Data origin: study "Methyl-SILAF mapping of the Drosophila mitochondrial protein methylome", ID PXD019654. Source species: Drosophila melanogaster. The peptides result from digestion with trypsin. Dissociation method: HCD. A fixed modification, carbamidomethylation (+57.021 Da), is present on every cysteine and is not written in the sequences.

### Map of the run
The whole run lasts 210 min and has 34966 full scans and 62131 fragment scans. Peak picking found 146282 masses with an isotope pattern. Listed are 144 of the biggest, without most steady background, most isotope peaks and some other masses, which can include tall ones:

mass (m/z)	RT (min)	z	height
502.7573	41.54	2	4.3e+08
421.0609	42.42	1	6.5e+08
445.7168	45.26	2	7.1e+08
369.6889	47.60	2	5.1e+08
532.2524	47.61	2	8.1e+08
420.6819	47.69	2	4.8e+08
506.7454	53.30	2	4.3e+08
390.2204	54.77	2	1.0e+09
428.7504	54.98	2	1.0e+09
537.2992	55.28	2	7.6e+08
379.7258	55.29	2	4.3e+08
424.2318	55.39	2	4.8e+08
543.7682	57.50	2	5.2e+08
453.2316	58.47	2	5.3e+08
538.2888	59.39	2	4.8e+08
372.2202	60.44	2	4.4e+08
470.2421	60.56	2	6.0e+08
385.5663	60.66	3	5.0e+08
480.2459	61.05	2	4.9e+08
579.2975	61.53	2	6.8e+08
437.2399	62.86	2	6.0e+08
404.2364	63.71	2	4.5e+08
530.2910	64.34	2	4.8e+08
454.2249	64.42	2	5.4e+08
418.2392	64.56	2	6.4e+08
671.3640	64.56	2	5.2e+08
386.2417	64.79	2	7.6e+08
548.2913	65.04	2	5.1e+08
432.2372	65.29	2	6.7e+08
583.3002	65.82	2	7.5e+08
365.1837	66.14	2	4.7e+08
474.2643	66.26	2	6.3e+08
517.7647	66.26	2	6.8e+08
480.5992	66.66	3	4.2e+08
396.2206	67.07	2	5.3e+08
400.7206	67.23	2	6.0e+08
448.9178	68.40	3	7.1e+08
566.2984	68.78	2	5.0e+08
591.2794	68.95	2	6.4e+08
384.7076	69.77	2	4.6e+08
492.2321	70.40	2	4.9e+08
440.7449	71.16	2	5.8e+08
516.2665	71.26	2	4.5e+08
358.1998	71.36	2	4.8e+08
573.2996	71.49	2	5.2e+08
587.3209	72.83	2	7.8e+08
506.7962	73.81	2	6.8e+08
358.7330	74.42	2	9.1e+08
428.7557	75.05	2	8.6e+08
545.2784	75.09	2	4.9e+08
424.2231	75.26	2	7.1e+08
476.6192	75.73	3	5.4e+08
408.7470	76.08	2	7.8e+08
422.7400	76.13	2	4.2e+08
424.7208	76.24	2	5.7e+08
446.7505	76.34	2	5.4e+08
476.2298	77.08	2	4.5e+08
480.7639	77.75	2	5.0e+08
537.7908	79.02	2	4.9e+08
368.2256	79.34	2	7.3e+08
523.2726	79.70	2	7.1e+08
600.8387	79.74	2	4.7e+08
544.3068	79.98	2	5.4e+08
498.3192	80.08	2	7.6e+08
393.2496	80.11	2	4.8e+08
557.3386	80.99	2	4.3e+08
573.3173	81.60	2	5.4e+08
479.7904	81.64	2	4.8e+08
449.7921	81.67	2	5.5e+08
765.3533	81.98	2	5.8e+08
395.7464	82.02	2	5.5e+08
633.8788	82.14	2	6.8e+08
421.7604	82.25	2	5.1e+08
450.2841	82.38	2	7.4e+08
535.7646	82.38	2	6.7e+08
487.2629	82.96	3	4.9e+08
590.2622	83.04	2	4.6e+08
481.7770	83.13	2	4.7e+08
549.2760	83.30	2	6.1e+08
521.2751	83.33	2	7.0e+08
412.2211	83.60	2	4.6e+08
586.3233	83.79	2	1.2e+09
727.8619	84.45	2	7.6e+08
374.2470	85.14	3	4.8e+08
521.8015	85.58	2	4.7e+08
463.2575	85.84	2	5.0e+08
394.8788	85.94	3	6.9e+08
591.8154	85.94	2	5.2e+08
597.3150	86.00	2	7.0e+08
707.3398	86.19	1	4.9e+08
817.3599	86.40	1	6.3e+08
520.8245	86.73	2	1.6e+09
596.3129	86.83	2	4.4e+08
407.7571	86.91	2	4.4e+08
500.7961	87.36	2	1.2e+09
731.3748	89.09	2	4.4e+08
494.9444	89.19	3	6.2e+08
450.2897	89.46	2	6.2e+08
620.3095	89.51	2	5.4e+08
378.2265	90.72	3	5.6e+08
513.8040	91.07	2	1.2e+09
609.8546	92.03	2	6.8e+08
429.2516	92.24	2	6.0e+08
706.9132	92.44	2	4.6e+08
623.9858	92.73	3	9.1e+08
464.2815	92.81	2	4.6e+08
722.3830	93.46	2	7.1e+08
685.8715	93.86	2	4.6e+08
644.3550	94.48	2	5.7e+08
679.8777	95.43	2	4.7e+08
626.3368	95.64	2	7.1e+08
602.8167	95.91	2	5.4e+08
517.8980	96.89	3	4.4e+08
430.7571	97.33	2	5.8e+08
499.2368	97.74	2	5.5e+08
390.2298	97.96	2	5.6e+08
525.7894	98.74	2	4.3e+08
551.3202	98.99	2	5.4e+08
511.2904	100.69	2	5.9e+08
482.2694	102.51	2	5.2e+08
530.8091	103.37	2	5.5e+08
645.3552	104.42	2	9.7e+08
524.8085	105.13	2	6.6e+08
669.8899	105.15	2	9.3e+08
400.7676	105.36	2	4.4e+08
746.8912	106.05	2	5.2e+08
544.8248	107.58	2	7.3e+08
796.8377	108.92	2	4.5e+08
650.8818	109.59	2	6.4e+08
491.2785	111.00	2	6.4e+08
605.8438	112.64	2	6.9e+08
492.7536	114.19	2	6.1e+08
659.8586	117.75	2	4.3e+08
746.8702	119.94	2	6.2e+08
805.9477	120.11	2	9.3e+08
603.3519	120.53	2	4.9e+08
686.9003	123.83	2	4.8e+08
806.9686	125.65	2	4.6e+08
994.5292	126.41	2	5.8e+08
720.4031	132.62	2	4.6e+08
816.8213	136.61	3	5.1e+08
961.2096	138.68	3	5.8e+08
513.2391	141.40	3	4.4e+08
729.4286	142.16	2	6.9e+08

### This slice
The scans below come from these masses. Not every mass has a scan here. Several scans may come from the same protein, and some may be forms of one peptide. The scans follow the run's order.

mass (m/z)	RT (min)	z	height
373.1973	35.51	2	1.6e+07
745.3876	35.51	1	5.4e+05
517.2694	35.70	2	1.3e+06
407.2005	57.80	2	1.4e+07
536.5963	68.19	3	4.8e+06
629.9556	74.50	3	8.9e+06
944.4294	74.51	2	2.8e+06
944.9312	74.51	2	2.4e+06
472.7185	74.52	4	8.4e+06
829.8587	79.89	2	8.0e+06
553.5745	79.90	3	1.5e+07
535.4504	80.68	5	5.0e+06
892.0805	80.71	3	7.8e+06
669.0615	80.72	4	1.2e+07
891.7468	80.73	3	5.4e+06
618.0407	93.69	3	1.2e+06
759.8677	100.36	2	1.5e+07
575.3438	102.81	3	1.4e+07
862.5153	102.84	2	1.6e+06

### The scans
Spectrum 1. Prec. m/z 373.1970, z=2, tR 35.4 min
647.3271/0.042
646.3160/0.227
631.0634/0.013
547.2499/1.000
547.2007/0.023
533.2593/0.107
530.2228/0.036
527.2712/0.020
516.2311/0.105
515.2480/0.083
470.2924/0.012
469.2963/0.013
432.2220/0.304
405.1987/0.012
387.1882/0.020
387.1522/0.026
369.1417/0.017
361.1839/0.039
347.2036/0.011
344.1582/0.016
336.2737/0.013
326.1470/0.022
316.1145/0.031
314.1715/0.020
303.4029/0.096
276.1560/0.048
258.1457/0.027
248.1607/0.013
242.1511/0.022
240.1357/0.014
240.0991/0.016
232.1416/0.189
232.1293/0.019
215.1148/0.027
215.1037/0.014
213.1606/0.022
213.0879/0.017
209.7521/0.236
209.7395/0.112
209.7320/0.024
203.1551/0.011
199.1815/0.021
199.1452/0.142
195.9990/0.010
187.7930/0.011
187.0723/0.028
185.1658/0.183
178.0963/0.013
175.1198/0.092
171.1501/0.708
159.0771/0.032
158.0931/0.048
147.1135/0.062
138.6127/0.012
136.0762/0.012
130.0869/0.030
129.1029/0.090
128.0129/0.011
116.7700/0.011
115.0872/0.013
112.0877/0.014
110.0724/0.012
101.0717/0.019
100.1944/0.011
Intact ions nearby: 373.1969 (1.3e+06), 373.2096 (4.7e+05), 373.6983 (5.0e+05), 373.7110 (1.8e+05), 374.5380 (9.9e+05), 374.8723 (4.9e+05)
Peaks accounted for: 175.1198 [y1 +R] | 232.1416 [y2 +G] | 361.1839 [y3 +E] | 432.2220 [y4 +A] | 547.2499 [y5 +D] | 646.3160 [y6 +V] | 199.1452 [b2 +VV] | 314.1715 [b3 +D] | 158.0931 [y1-NH3] | 215.1148 [y2-NH3] | 344.1582 [y3-NH3] | 530.2228 [y5-NH3] | 171.1501 [a2] | 159.0771 [int. DA-CO] | 187.0723 [int. DA] | 215.1037 [int. VD] | 316.1145 [int. DAE] | 112.0877 [imm. R-NH3]
Peptide call: VVDAEGR
Est. probability: 99%
From: Medium-chain acyl-CoA ligase ACSF2, mitochondrial (Acsf2, Q9VMR6)

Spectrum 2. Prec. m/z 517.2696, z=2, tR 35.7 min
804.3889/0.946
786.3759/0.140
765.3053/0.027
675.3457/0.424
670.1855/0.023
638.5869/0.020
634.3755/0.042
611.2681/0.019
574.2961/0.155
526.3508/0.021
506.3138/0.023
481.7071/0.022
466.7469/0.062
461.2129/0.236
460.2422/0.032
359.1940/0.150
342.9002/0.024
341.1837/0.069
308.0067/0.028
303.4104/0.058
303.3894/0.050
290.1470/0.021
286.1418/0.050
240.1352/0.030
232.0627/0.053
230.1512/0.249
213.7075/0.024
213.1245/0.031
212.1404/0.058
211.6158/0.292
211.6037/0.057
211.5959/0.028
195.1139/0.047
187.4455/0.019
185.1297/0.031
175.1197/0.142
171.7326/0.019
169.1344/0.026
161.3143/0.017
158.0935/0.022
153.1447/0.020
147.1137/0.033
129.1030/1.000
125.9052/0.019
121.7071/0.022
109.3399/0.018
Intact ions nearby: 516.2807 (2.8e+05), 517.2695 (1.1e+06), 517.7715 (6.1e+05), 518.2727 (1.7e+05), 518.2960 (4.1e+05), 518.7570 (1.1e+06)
Peaks accounted for: 175.1197 [y1 +R] | 290.1470 [y2 +D] | 461.2129 [y4 +GN] | 574.2961 [y5 +I] | 675.3457 [y6 +T] | 804.3889 [y7 +E] | 466.7469 [y8^2+ +K] | 230.1512 [b2 +TK] | 359.1940 [b3 +E] | 460.2422 [b4 +T] | 158.0935 [y1-NH3] | 786.3759 [y7-H2O] | 212.1404 [b2-H2O] | 213.1245 [b2-NH3] | 341.1837 [b3-H2O]
Peptide call: TKETIGNDR
Est. probability: 99%
From: Medium-chain acyl-CoA ligase ACSF2, mitochondrial (Acsf2, Q9VMR6)

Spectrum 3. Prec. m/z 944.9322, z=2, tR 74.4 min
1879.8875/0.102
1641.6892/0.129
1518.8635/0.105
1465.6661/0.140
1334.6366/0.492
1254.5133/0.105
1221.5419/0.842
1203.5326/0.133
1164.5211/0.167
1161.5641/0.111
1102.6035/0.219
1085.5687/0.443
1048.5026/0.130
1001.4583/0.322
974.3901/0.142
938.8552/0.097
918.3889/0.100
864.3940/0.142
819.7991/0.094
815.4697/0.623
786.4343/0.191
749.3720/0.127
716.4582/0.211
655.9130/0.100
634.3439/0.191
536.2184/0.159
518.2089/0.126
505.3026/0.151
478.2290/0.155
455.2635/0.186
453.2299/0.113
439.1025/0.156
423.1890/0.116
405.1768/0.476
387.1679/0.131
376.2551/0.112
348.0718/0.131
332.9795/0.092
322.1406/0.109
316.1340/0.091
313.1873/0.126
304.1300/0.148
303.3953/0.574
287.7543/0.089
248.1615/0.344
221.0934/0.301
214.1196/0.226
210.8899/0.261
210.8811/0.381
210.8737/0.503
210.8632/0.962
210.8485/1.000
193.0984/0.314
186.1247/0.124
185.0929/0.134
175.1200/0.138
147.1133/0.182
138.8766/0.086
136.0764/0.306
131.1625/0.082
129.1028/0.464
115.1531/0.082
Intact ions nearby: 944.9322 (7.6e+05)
Peaks accounted for: 147.1133 [y1 +K] | 248.1615 [y2 +T] | 376.2551 [y3 +K] | 505.3026 [y4 +E] | 634.3439 [y5 +E] | 749.3720 [y6 +D] | 864.3940 [y7 +D] | 1001.4583 [y8 +H] | 1164.5211 [y9 +Y] | 1221.5419 [y10 +G] | 1334.6366 [y11 +L] | 1465.6661 [y12 +M] | 221.0934 [b2 +GY] | 322.1406 [b3 +T] | 423.1890 [b4 +T] | 1254.5133 [b11] | 129.1028 [y1-H2O] | 1203.5326 [y10-H2O] | 304.1300 [b3-H2O] | 405.1768 [b4-H2O] | 536.2184 [b5-H2O] | 193.0984 [a2] | 136.0764 [imm. Y]
Peptide call: GYTTMLGYHDDEEKTK isolated at M+1
Est. probability: 99%
From: Medium-chain acyl-CoA ligase ACSF2, mitochondrial (Acsf2, Q9VMR6)

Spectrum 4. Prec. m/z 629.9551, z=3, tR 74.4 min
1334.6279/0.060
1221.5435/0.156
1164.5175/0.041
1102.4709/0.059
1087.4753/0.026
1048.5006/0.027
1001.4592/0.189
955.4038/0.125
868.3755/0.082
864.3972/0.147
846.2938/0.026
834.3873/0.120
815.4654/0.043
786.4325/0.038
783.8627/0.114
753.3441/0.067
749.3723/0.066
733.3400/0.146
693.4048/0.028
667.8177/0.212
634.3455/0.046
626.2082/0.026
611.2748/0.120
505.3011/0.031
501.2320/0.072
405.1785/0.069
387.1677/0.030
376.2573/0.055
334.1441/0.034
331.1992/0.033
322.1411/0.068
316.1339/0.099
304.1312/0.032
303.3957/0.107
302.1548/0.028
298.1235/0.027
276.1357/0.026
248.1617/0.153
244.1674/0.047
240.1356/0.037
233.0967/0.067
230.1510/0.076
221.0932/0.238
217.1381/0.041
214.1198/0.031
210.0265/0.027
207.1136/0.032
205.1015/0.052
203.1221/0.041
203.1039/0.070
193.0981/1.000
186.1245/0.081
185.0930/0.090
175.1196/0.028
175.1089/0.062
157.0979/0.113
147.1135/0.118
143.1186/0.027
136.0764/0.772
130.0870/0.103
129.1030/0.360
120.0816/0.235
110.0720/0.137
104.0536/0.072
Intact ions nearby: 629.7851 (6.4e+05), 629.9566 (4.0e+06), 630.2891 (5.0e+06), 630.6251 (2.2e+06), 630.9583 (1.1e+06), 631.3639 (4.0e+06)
Peaks accounted for: 147.1135 [y1 +K] | 248.1617 [y2 +T] | 376.2573 [y3 +K] | 505.3011 [y4 +E] | 634.3455 [y5 +E] | 749.3723 [y6 +D] | 864.3972 [y7 +D] | 1001.4592 [y8 +H] | 501.2320 [y8^2+] | 1164.5175 [y9 +Y] | 1221.5435 [y10 +G] | 611.2748 [y10^2+] | 1334.6279 [y11 +L] | 667.8177 [y11^2+] | 733.3400 [y12^2+ +M] | 783.8627 [y13^2+ +T] | 834.3873 [y14^2+ +T] | 221.0932 [b2 +GY] | 322.1411 [b3 +T] | 129.1030 [y1-H2O] | 130.0870 [y1-NH3] | 230.1510 [y2-H2O] | 304.1312 [b3-H2O] | 405.1785 [b4-H2O] | 193.0981 [a2] | 175.1089 [int. TT-CO] | 185.0930 [int. TT-H2O] | 203.1039 [int. TT] | 205.1015 [int. TM-CO] | 233.0967 [int. TM] | 302.1548 [int. MLG] | 316.1339 [int. TTM-H2O] | 334.1441 [int. TTM] | 104.0536 [imm. M] | 110.0720 [imm. H] | 136.0764 [imm. Y]
Peptide call: GYTTMLGYHDDEEKTK
Est. probability: 99%
From: Medium-chain acyl-CoA ligase ACSF2, mitochondrial (Acsf2, Q9VMR6)

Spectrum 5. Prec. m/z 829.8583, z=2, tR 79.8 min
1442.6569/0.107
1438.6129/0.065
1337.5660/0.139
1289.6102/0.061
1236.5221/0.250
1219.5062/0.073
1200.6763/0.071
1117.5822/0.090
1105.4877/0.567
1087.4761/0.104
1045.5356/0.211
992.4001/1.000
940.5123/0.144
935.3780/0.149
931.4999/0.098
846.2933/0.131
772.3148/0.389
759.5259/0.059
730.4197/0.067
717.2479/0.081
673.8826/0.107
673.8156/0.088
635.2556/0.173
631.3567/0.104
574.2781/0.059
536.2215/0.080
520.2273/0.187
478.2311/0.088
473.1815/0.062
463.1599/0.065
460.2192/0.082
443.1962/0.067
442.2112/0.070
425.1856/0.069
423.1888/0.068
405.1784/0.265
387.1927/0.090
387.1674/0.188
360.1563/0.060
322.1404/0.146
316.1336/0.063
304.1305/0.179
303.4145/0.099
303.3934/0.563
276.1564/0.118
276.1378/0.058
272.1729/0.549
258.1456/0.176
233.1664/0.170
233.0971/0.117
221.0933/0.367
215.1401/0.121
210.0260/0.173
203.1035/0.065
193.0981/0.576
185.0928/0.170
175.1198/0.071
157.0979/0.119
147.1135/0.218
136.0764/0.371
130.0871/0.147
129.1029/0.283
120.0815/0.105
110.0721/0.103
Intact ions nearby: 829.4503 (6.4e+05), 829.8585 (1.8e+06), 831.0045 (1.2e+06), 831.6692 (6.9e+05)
Against scan 4, this peptide measures about 229.14 Da lighter. Recurring here: that scan's b2, b3 and y1. Shifted by that mass: scan 4's y4 to 276.1564 (y2 here), y6 to 520.2273 (y4 here), y7 to 635.2556 (y5 here), y8 to 772.3148 (y6 here), y9 to 935.3780 (y7 here).
Peaks accounted for: 147.1135 [y1 +K] | 276.1564 [y2 +E] | 520.2273 [y4 +DE] | 635.2556 [y5 +D] | 772.3148 [y6 +H] | 935.3780 [y7 +Y] | 992.4001 [y8 +G] | 1105.4877 [y9 +L] | 1236.5221 [y10 +M] | 1337.5660 [y11 +T] | 1438.6129 [y12 +T] | 221.0933 [b2 +GY] | 322.1404 [b3 +T] | 423.1888 [b4 +T] | 129.1029 [y1-H2O] | 130.0871 [y1-NH3] | 258.1456 [y2-H2O] | 387.1927 [y3-H2O] | 1087.4761 [y9-H2O] | 1219.5062 [y10-NH3] | 304.1305 [b3-H2O] | 405.1784 [b4-H2O] | 536.2215 [b5-H2O] | 193.0981 [a2] | 185.0928 [int. TT-H2O] | 203.1035 [int. TT] | 233.0971 [int. TM] | 473.1815 [int. GYHD] | 110.0721 [imm. H] | 136.0764 [imm. Y]
Peptide call: GYTTMLGYHDDEEK
Est. probability: 99%
From: Medium-chain acyl-CoA ligase ACSF2, mitochondrial (Acsf2, Q9VMR6)

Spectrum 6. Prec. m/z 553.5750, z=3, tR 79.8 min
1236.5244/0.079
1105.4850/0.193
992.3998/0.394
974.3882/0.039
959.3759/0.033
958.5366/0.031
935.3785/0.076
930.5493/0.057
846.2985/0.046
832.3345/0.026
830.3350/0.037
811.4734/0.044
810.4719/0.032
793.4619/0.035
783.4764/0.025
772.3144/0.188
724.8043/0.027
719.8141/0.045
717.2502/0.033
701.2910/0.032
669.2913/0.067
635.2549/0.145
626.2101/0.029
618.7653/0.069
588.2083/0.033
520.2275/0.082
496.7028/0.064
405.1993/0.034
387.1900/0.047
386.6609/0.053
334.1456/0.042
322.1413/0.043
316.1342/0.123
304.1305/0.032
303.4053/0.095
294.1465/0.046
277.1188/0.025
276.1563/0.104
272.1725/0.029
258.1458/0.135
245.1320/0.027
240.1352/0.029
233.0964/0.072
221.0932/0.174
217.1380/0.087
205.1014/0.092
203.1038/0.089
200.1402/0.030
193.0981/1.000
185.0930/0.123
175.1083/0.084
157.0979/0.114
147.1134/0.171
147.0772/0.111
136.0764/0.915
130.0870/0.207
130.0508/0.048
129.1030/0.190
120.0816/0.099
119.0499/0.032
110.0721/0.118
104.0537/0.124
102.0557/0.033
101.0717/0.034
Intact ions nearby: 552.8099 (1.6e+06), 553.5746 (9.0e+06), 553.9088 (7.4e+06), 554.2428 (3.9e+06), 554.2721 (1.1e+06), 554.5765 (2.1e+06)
The same neutral mass as scan 5, in a different charge state and at about the same time. The peaks in common include scan 5's y2, y4, y5, y6, y7, y8, y9 and y10.
Peaks accounted for: 147.1134 [y1 +K] | 276.1563 [y2 +E] | 405.1993 [y3 +E] | 203.1038 [y3^2+] | 520.2275 [y4 +D] | 635.2549 [y5 +D] | 772.3144 [y6 +H] | 386.6609 [y6^2+] | 935.3785 [y7 +Y] | 992.3998 [y8 +G] | 496.7028 [y8^2+] | 1105.4850 [y9 +L] | 1236.5244 [y10 +M] | 618.7653 [y10^2+] | 669.2913 [y11^2+ +T] | 719.8141 [y12^2+ +T] | 221.0932 [b2 +GY] | 322.1413 [b3 +T] | 129.1030 [y1-H2O] | 130.0870 [y1-NH3] | 258.1458 [y2-H2O] | 387.1900 [y3-H2O] | 974.3882 [y8-H2O] | 304.1305 [b3-H2O] | 193.0981 [a2] | 294.1465 [a3] | 205.1014 [int. TM-CO] | 217.1380 [int. ML-CO] | 233.0964 [int. TM] | 245.1320 [int. ML] | 316.1342 [int. TTM-H2O] | 334.1456 [int. TTM] | 102.0557 [imm. E] | 104.0537 [imm. M] | 110.0721 [imm. H] | 136.0764 [imm. Y]
Peptide call: GYTTMLGYHDDEEK
Est. probability: 99%
From: Medium-chain acyl-CoA ligase ACSF2, mitochondrial (Acsf2, Q9VMR6)

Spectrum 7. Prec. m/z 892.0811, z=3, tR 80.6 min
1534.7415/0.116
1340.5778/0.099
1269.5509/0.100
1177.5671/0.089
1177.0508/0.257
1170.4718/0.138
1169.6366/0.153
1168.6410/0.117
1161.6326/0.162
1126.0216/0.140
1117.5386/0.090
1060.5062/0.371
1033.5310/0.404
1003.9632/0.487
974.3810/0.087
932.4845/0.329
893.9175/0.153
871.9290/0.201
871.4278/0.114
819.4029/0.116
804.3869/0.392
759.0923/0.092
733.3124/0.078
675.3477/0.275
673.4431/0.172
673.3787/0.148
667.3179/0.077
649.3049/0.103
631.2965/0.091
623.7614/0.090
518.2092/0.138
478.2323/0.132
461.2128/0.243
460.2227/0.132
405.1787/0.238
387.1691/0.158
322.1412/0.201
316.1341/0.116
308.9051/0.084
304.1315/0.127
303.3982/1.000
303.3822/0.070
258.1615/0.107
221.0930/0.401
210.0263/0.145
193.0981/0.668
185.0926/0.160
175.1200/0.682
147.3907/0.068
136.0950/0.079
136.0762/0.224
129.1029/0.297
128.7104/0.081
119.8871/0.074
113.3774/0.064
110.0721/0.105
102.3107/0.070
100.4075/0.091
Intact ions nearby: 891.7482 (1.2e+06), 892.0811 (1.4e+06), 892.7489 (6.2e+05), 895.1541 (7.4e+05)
Peaks accounted for: 175.1200 [y1 +R] | 461.2128 [y4 +GND] | 675.3477 [y6 +TI] | 804.3869 [y7 +E] | 932.4845 [y8 +K] | 1033.5310 [y9 +T] | 1161.6326 [y10 +K] | 1534.7415 [y13 +DEE] | 893.9175 [y15^2+ +HD] | 1003.9632 [y17^2+ +GY] | 1060.5062 [y18^2+ +L] | 1126.0216 [y19^2+ +M] | 221.0930 [b2 +GY] | 322.1412 [b3 +T] | 667.3179 [b6 +TML] | 387.1691 [y3-NH3] | 304.1315 [b3-H2O] | 405.1787 [b4-H2O] | 649.3049 [b6-H2O] | 193.0981 [a2] | 110.0721 [imm. H] | 136.0762 [imm. Y]
Peptide call: GYTTMLGYHDDEEKTKETIGNDR isolated at M+1
Est. probability: 99%
From: Medium-chain acyl-CoA ligase ACSF2, mitochondrial (Acsf2, Q9VMR6)

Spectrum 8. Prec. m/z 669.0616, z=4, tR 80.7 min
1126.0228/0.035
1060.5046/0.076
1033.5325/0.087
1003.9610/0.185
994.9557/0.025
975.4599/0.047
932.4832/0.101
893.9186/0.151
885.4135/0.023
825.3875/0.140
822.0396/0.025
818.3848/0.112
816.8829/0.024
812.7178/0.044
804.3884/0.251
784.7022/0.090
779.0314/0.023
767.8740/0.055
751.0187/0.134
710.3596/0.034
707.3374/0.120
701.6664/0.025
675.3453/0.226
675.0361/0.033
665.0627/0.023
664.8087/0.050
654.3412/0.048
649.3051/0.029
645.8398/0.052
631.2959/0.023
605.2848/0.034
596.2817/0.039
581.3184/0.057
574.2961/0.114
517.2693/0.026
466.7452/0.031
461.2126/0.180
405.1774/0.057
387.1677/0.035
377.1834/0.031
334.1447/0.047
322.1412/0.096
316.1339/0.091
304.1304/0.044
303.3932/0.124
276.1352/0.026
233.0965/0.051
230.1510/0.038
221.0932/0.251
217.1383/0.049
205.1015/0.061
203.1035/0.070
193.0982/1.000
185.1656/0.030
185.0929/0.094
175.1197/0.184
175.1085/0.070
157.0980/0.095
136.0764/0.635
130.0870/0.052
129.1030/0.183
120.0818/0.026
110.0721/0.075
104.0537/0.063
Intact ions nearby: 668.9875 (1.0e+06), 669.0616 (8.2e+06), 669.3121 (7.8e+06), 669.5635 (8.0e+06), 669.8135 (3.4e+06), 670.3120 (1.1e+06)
Against scan 4, this peptide measures about 785.37 Da heavier. Shared peaks include scan 4's b2 and b3. Moved by the same mass, divided by the ion's charge: that scan's y1 to 932.4832 (y8 here), y2 to 1033.5325 (y9 here), y8^2+ to 893.9186 (y15^2+ here), y10^2+ to 1003.9610 (y17^2+ here), y11^2+ to 1060.5046 (y18^2+ here).
Peaks accounted for: 175.1197 [y1 +R] | 461.2126 [y4 +GND] | 574.2961 [y5 +I] | 675.3453 [y6 +T] | 804.3884 [y7 +E] | 932.4832 [y8 +K] | 466.7452 [y8^2+] | 1033.5325 [y9 +T] | 517.2693 [y9^2+] | 581.3184 [y10^2+ +K] | 645.8398 [y11^2+ +E] | 710.3596 [y12^2+ +E] | 767.8740 [y13^2+ +D] | 825.3875 [y14^2+ +D] | 893.9186 [y15^2+ +H] | 596.2817 [y15^3+] | 1003.9610 [y17^2+ +GY] | 1060.5046 [y18^2+ +L] | 707.3374 [y18^3+] | 1126.0228 [y19^2+ +M] | 751.0187 [y19^3+] | 784.7022 [y20^3+ +T] | 818.3848 [y21^3+ +T] | 221.0932 [b2 +GY] | 322.1412 [b3 +T] | 387.1677 [y3-NH3] | 816.8829 [y14-NH3^2+] | 994.9557 [y17-H2O^2+] | 304.1304 [b3-H2O] | 405.1774 [b4-H2O] | 649.3051 [b6-H2O] | 193.0982 [a2] | 664.8087 [prec-NH3^4+] | 175.1085 [int. TT-CO] | 185.0929 [int. TT-H2O] | 203.1035 [int. TT] | 205.1015 [int. TM-CO] | 230.1510 [int. KT] | 233.0965 [int. TM] | 316.1339 [int. TTM-H2O] | 334.1447 [int. TTM] | 104.0537 [imm. M] | 110.0721 [imm. H] | 136.0764 [imm. Y] | 665.0627 [prec-NH3^4+ isotope]
Peptide call: GYTTMLGYHDDEEKTKETIGNDR
Est. probability: 99%
From: Medium-chain acyl-CoA ligase ACSF2, mitochondrial (Acsf2, Q9VMR6)

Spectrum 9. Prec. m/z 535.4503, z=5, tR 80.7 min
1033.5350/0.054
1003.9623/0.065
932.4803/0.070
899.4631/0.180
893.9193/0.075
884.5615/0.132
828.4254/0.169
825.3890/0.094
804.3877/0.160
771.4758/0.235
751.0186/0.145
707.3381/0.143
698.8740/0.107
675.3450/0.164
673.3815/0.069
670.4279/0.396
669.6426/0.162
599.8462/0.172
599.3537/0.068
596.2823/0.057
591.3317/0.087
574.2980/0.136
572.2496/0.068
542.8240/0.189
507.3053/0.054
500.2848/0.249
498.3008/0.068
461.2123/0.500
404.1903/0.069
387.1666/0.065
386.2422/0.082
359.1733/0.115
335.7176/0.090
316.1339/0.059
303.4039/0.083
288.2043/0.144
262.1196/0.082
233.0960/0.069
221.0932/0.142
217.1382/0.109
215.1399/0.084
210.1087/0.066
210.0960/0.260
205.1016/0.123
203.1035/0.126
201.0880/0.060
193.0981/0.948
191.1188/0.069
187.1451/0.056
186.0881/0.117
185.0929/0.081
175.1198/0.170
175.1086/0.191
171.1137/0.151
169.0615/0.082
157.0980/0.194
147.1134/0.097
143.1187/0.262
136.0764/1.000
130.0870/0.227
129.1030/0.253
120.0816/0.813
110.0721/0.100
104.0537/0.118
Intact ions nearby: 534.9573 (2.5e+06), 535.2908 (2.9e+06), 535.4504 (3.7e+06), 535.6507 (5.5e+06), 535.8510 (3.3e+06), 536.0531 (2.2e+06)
The same neutral mass as scan 8, in a different charge state and at about the same time. The peaks in common include that scan's y8, y9, y14^2+, y15^2+, y15^3+, y17^2+, y18^3+ and y19^3+.
Peaks accounted for: 175.1198 [y1 +R] | 404.1903 [y3 +ND] | 461.2123 [y4 +G] | 574.2980 [y5 +I] | 675.3450 [y6 +T] | 804.3877 [y7 +E] | 932.4803 [y8 +K] | 1033.5350 [y9 +T] | 825.3890 [y14^2+] | 893.9193 [y15^2+ +H] | 596.2823 [y15^3+] | 1003.9623 [y17^2+ +GY] | 669.6426 [y17^3+] | 707.3381 [y18^3+ +L] | 751.0186 [y19^3+ +M] | 221.0932 [b2 +GY] | 387.1666 [y3-NH3] | 193.0981 [a2] | 143.1187 [int. LG-CO] | 171.1137 [int. LG] | 175.1086 [int. TT-CO] | 185.0929 [int. TT-H2O] | 187.1451 [int. TI-CO] | 203.1035 [int. TT] | 205.1016 [int. TM-CO] | 215.1399 [int. TI] | 233.0960 [int. TM] | 104.0537 [imm. M] | 110.0721 [imm. H] | 136.0764 [imm. Y]
Peptide call: GYTTMLGYHDDEEKTKETIGNDR
Est. probability: 99%
From: Medium-chain acyl-CoA ligase ACSF2, mitochondrial (Acsf2, Q9VMR6)

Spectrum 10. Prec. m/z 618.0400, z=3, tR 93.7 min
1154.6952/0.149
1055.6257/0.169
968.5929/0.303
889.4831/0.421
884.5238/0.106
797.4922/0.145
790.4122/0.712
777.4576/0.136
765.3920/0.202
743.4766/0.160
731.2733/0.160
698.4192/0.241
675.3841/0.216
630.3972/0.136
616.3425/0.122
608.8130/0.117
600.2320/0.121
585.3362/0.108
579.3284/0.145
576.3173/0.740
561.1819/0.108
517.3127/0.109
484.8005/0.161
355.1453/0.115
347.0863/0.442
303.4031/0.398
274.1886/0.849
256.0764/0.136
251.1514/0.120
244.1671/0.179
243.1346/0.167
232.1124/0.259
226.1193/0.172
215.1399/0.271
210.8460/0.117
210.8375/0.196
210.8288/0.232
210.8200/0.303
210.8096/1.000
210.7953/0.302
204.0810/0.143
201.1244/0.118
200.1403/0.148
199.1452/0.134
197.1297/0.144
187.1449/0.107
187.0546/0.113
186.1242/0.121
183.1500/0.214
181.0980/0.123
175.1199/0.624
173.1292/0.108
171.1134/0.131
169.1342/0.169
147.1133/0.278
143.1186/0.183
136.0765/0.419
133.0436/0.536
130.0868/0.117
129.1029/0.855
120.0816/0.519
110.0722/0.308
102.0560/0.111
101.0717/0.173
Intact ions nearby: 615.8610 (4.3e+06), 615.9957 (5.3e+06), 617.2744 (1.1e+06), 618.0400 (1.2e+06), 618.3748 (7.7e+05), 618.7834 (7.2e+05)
Peaks accounted for: 175.1199 [y1 +R] | 274.1886 [y2 +V] | 517.3127 [y4 +KD] | 630.3972 [y5 +I] | 743.4766 [y6 +L] | 968.5929 [y8 +PQ] | 484.8005 [y8^2+] | 1055.6257 [y9 +S] | 1154.6952 [y10 +V] | 777.4576 [y15^2+] | 200.1403 [b2 +KA] | 585.3362 [b7] | 698.4192 [b8 +I] | 797.4922 [b9 +V] | 884.5238 [b10 +S] | 101.0717 [imm. Q]
Peptide call: KAVTGGAIVSPQLIKDVR
Est. probability: 99%
From: Medium-chain acyl-CoA ligase ACSF2, mitochondrial (Acsf2, Q9VMR6)

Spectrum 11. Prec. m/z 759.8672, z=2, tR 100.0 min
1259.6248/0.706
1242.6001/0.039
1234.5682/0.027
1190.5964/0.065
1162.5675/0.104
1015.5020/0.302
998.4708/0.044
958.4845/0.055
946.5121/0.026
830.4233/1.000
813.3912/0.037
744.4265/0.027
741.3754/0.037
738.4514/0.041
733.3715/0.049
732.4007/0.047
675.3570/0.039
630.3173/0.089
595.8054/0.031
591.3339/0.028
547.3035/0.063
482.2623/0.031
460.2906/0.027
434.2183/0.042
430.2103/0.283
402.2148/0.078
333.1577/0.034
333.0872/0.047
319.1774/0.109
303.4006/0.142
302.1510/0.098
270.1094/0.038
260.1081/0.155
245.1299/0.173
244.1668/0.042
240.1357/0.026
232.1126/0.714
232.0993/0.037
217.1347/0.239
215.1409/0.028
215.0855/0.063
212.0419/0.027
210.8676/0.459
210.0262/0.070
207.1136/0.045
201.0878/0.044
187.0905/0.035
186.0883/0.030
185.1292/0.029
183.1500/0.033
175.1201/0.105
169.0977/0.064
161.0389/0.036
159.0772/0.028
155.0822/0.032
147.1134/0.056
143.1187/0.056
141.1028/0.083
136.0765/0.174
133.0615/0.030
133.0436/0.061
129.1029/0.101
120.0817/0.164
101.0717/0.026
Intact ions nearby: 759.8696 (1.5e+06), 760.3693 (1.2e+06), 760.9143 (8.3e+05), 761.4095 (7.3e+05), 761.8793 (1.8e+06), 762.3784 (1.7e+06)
Peaks accounted for: 175.1201 [y1 +R] | 434.2183 [y3 +CV] | 547.3035 [y4 +L] | 733.3715 [y6 +GE] | 830.4233 [y7 +P] | 958.4845 [y8 +Q] | 1015.5020 [y9 +G] | 1162.5675 [y10 +F] | 1259.6248 [y11 +P] | 630.3173 [y11^2+] | 260.1081 [b2 +CV] | 813.3912 [y7-NH3] | 998.4708 [y9-NH3] | 1242.6001 [y11-NH3] | 133.0436 [a1] | 232.1126 [a2] | 155.0822 [int. PG] | 186.0883 [int. GQ] | 217.1347 [int. PF-CO] | 245.1299 [int. PF] | 302.1510 [int. PFG] | 333.1577 [int. FGQ] | 430.2103 [int. PFGQ] | 101.0717 [imm. Q] | 120.0817 [imm. F]
Peptide call: CVPFGQPGELCVR
Est. probability: 99%
From: Medium-chain acyl-CoA ligase ACSF2, mitochondrial (Acsf2, Q9VMR6)

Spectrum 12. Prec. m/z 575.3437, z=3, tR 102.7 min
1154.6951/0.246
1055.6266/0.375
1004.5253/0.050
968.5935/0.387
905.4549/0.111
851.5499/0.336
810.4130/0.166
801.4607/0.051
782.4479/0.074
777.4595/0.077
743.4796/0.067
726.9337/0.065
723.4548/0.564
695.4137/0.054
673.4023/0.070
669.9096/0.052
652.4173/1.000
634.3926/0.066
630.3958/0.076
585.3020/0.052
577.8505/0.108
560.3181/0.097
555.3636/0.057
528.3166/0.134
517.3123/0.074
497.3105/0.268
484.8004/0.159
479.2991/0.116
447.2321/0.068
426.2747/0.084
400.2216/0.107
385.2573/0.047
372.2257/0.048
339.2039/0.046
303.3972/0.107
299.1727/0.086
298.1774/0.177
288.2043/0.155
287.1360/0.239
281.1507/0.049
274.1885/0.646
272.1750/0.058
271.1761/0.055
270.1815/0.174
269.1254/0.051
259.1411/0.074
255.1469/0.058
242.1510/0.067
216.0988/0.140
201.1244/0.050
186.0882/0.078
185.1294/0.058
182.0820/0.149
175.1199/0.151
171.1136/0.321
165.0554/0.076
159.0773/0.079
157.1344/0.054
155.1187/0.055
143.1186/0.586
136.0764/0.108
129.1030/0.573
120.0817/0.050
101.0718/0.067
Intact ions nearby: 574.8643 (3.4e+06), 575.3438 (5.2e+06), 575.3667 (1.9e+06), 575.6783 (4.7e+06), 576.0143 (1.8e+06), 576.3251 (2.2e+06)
Relative to scan 10, the neutral mass is about 128.09 Da lighter. Recurring here: scan 10's y4, y5, y6, y8, y8^2+, y9, y10 and y15^2+.
Peaks accounted for: 175.1199 [y1 +R] | 274.1885 [y2 +V] | 517.3123 [y4 +KD] | 630.3958 [y5 +I] | 743.4796 [y6 +L] | 968.5935 [y8 +PQ] | 484.8004 [y8^2+] | 1055.6266 [y9 +S] | 528.3166 [y9^2+] | 1154.6951 [y10 +V] | 577.8505 [y10^2+] | 634.3926 [y11^2+ +I] | 669.9096 [y12^2+ +A] | 726.9337 [y14^2+ +GG] | 777.4595 [y15^2+ +T] | 171.1136 [b2 +AV] | 143.1186 [a2] | 186.0882 [int. GGA] | 216.0988 [int. TGG] | 242.1510 [int. GAI] | 287.1360 [int. TGGA] | 299.1727 [int. GGAI] | 339.2039 [int. PQL] | 695.4137 [int. PQLIKD] | 101.0718 [imm. Q]
Peptide call: AVTGGAIVSPQLIKDVR
Est. probability: 99%
From: Medium-chain acyl-CoA ligase ACSF2, mitochondrial (Acsf2, Q9VMR6)
Likely co-fragmented peptide: LRPNDVDIQLLANSR, 3+, precursor 575.32. Ions: 447.2321 [y4] | 560.3181 [y5] | 673.4023 [y6] | 801.4607 [y7] | 810.4130 [b7]

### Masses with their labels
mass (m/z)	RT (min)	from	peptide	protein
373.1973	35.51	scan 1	VVDAEGR	Acsf2
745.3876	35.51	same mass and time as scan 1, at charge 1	VVDAEGR	Acsf2
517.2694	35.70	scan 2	TKETIGNDR	Acsf2
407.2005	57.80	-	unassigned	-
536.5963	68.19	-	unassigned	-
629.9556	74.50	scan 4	GYTTMLGYHDDEEKTK	Acsf2
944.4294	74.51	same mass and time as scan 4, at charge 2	GYTTMLGYHDDEEKTK	Acsf2
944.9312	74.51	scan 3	GYTTMLGYHDDEEKTK isolated at M+1	Acsf2
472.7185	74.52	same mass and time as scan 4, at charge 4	GYTTMLGYHDDEEKTK	Acsf2
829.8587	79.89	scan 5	GYTTMLGYHDDEEK	Acsf2
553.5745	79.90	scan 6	GYTTMLGYHDDEEK	Acsf2
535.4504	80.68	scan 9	GYTTMLGYHDDEEKTKETIGNDR	Acsf2
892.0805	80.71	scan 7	GYTTMLGYHDDEEKTKETIGNDR isolated at M+1	Acsf2
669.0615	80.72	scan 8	GYTTMLGYHDDEEKTKETIGNDR	Acsf2
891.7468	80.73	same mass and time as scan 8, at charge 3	GYTTMLGYHDDEEKTKETIGNDR	Acsf2
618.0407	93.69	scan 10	KAVTGGAIVSPQLIKDVR	Acsf2
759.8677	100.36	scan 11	CVPFGQPGELCVR	Acsf2
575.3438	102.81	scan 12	AVTGGAIVSPQLIKDVR	Acsf2
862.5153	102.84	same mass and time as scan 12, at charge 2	AVTGGAIVSPQLIKDVR	Acsf2

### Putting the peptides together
- Scans 1, 2, 3, 4, 5, 6, 7, 8, 9, 10, 11 and 12: 8 peptides of Medium-chain acyl-CoA ligase ACSF2, mitochondrial (Acsf2, Q9VMR6). These scans cover residues 349-366 and 414-456 of its 593 residues.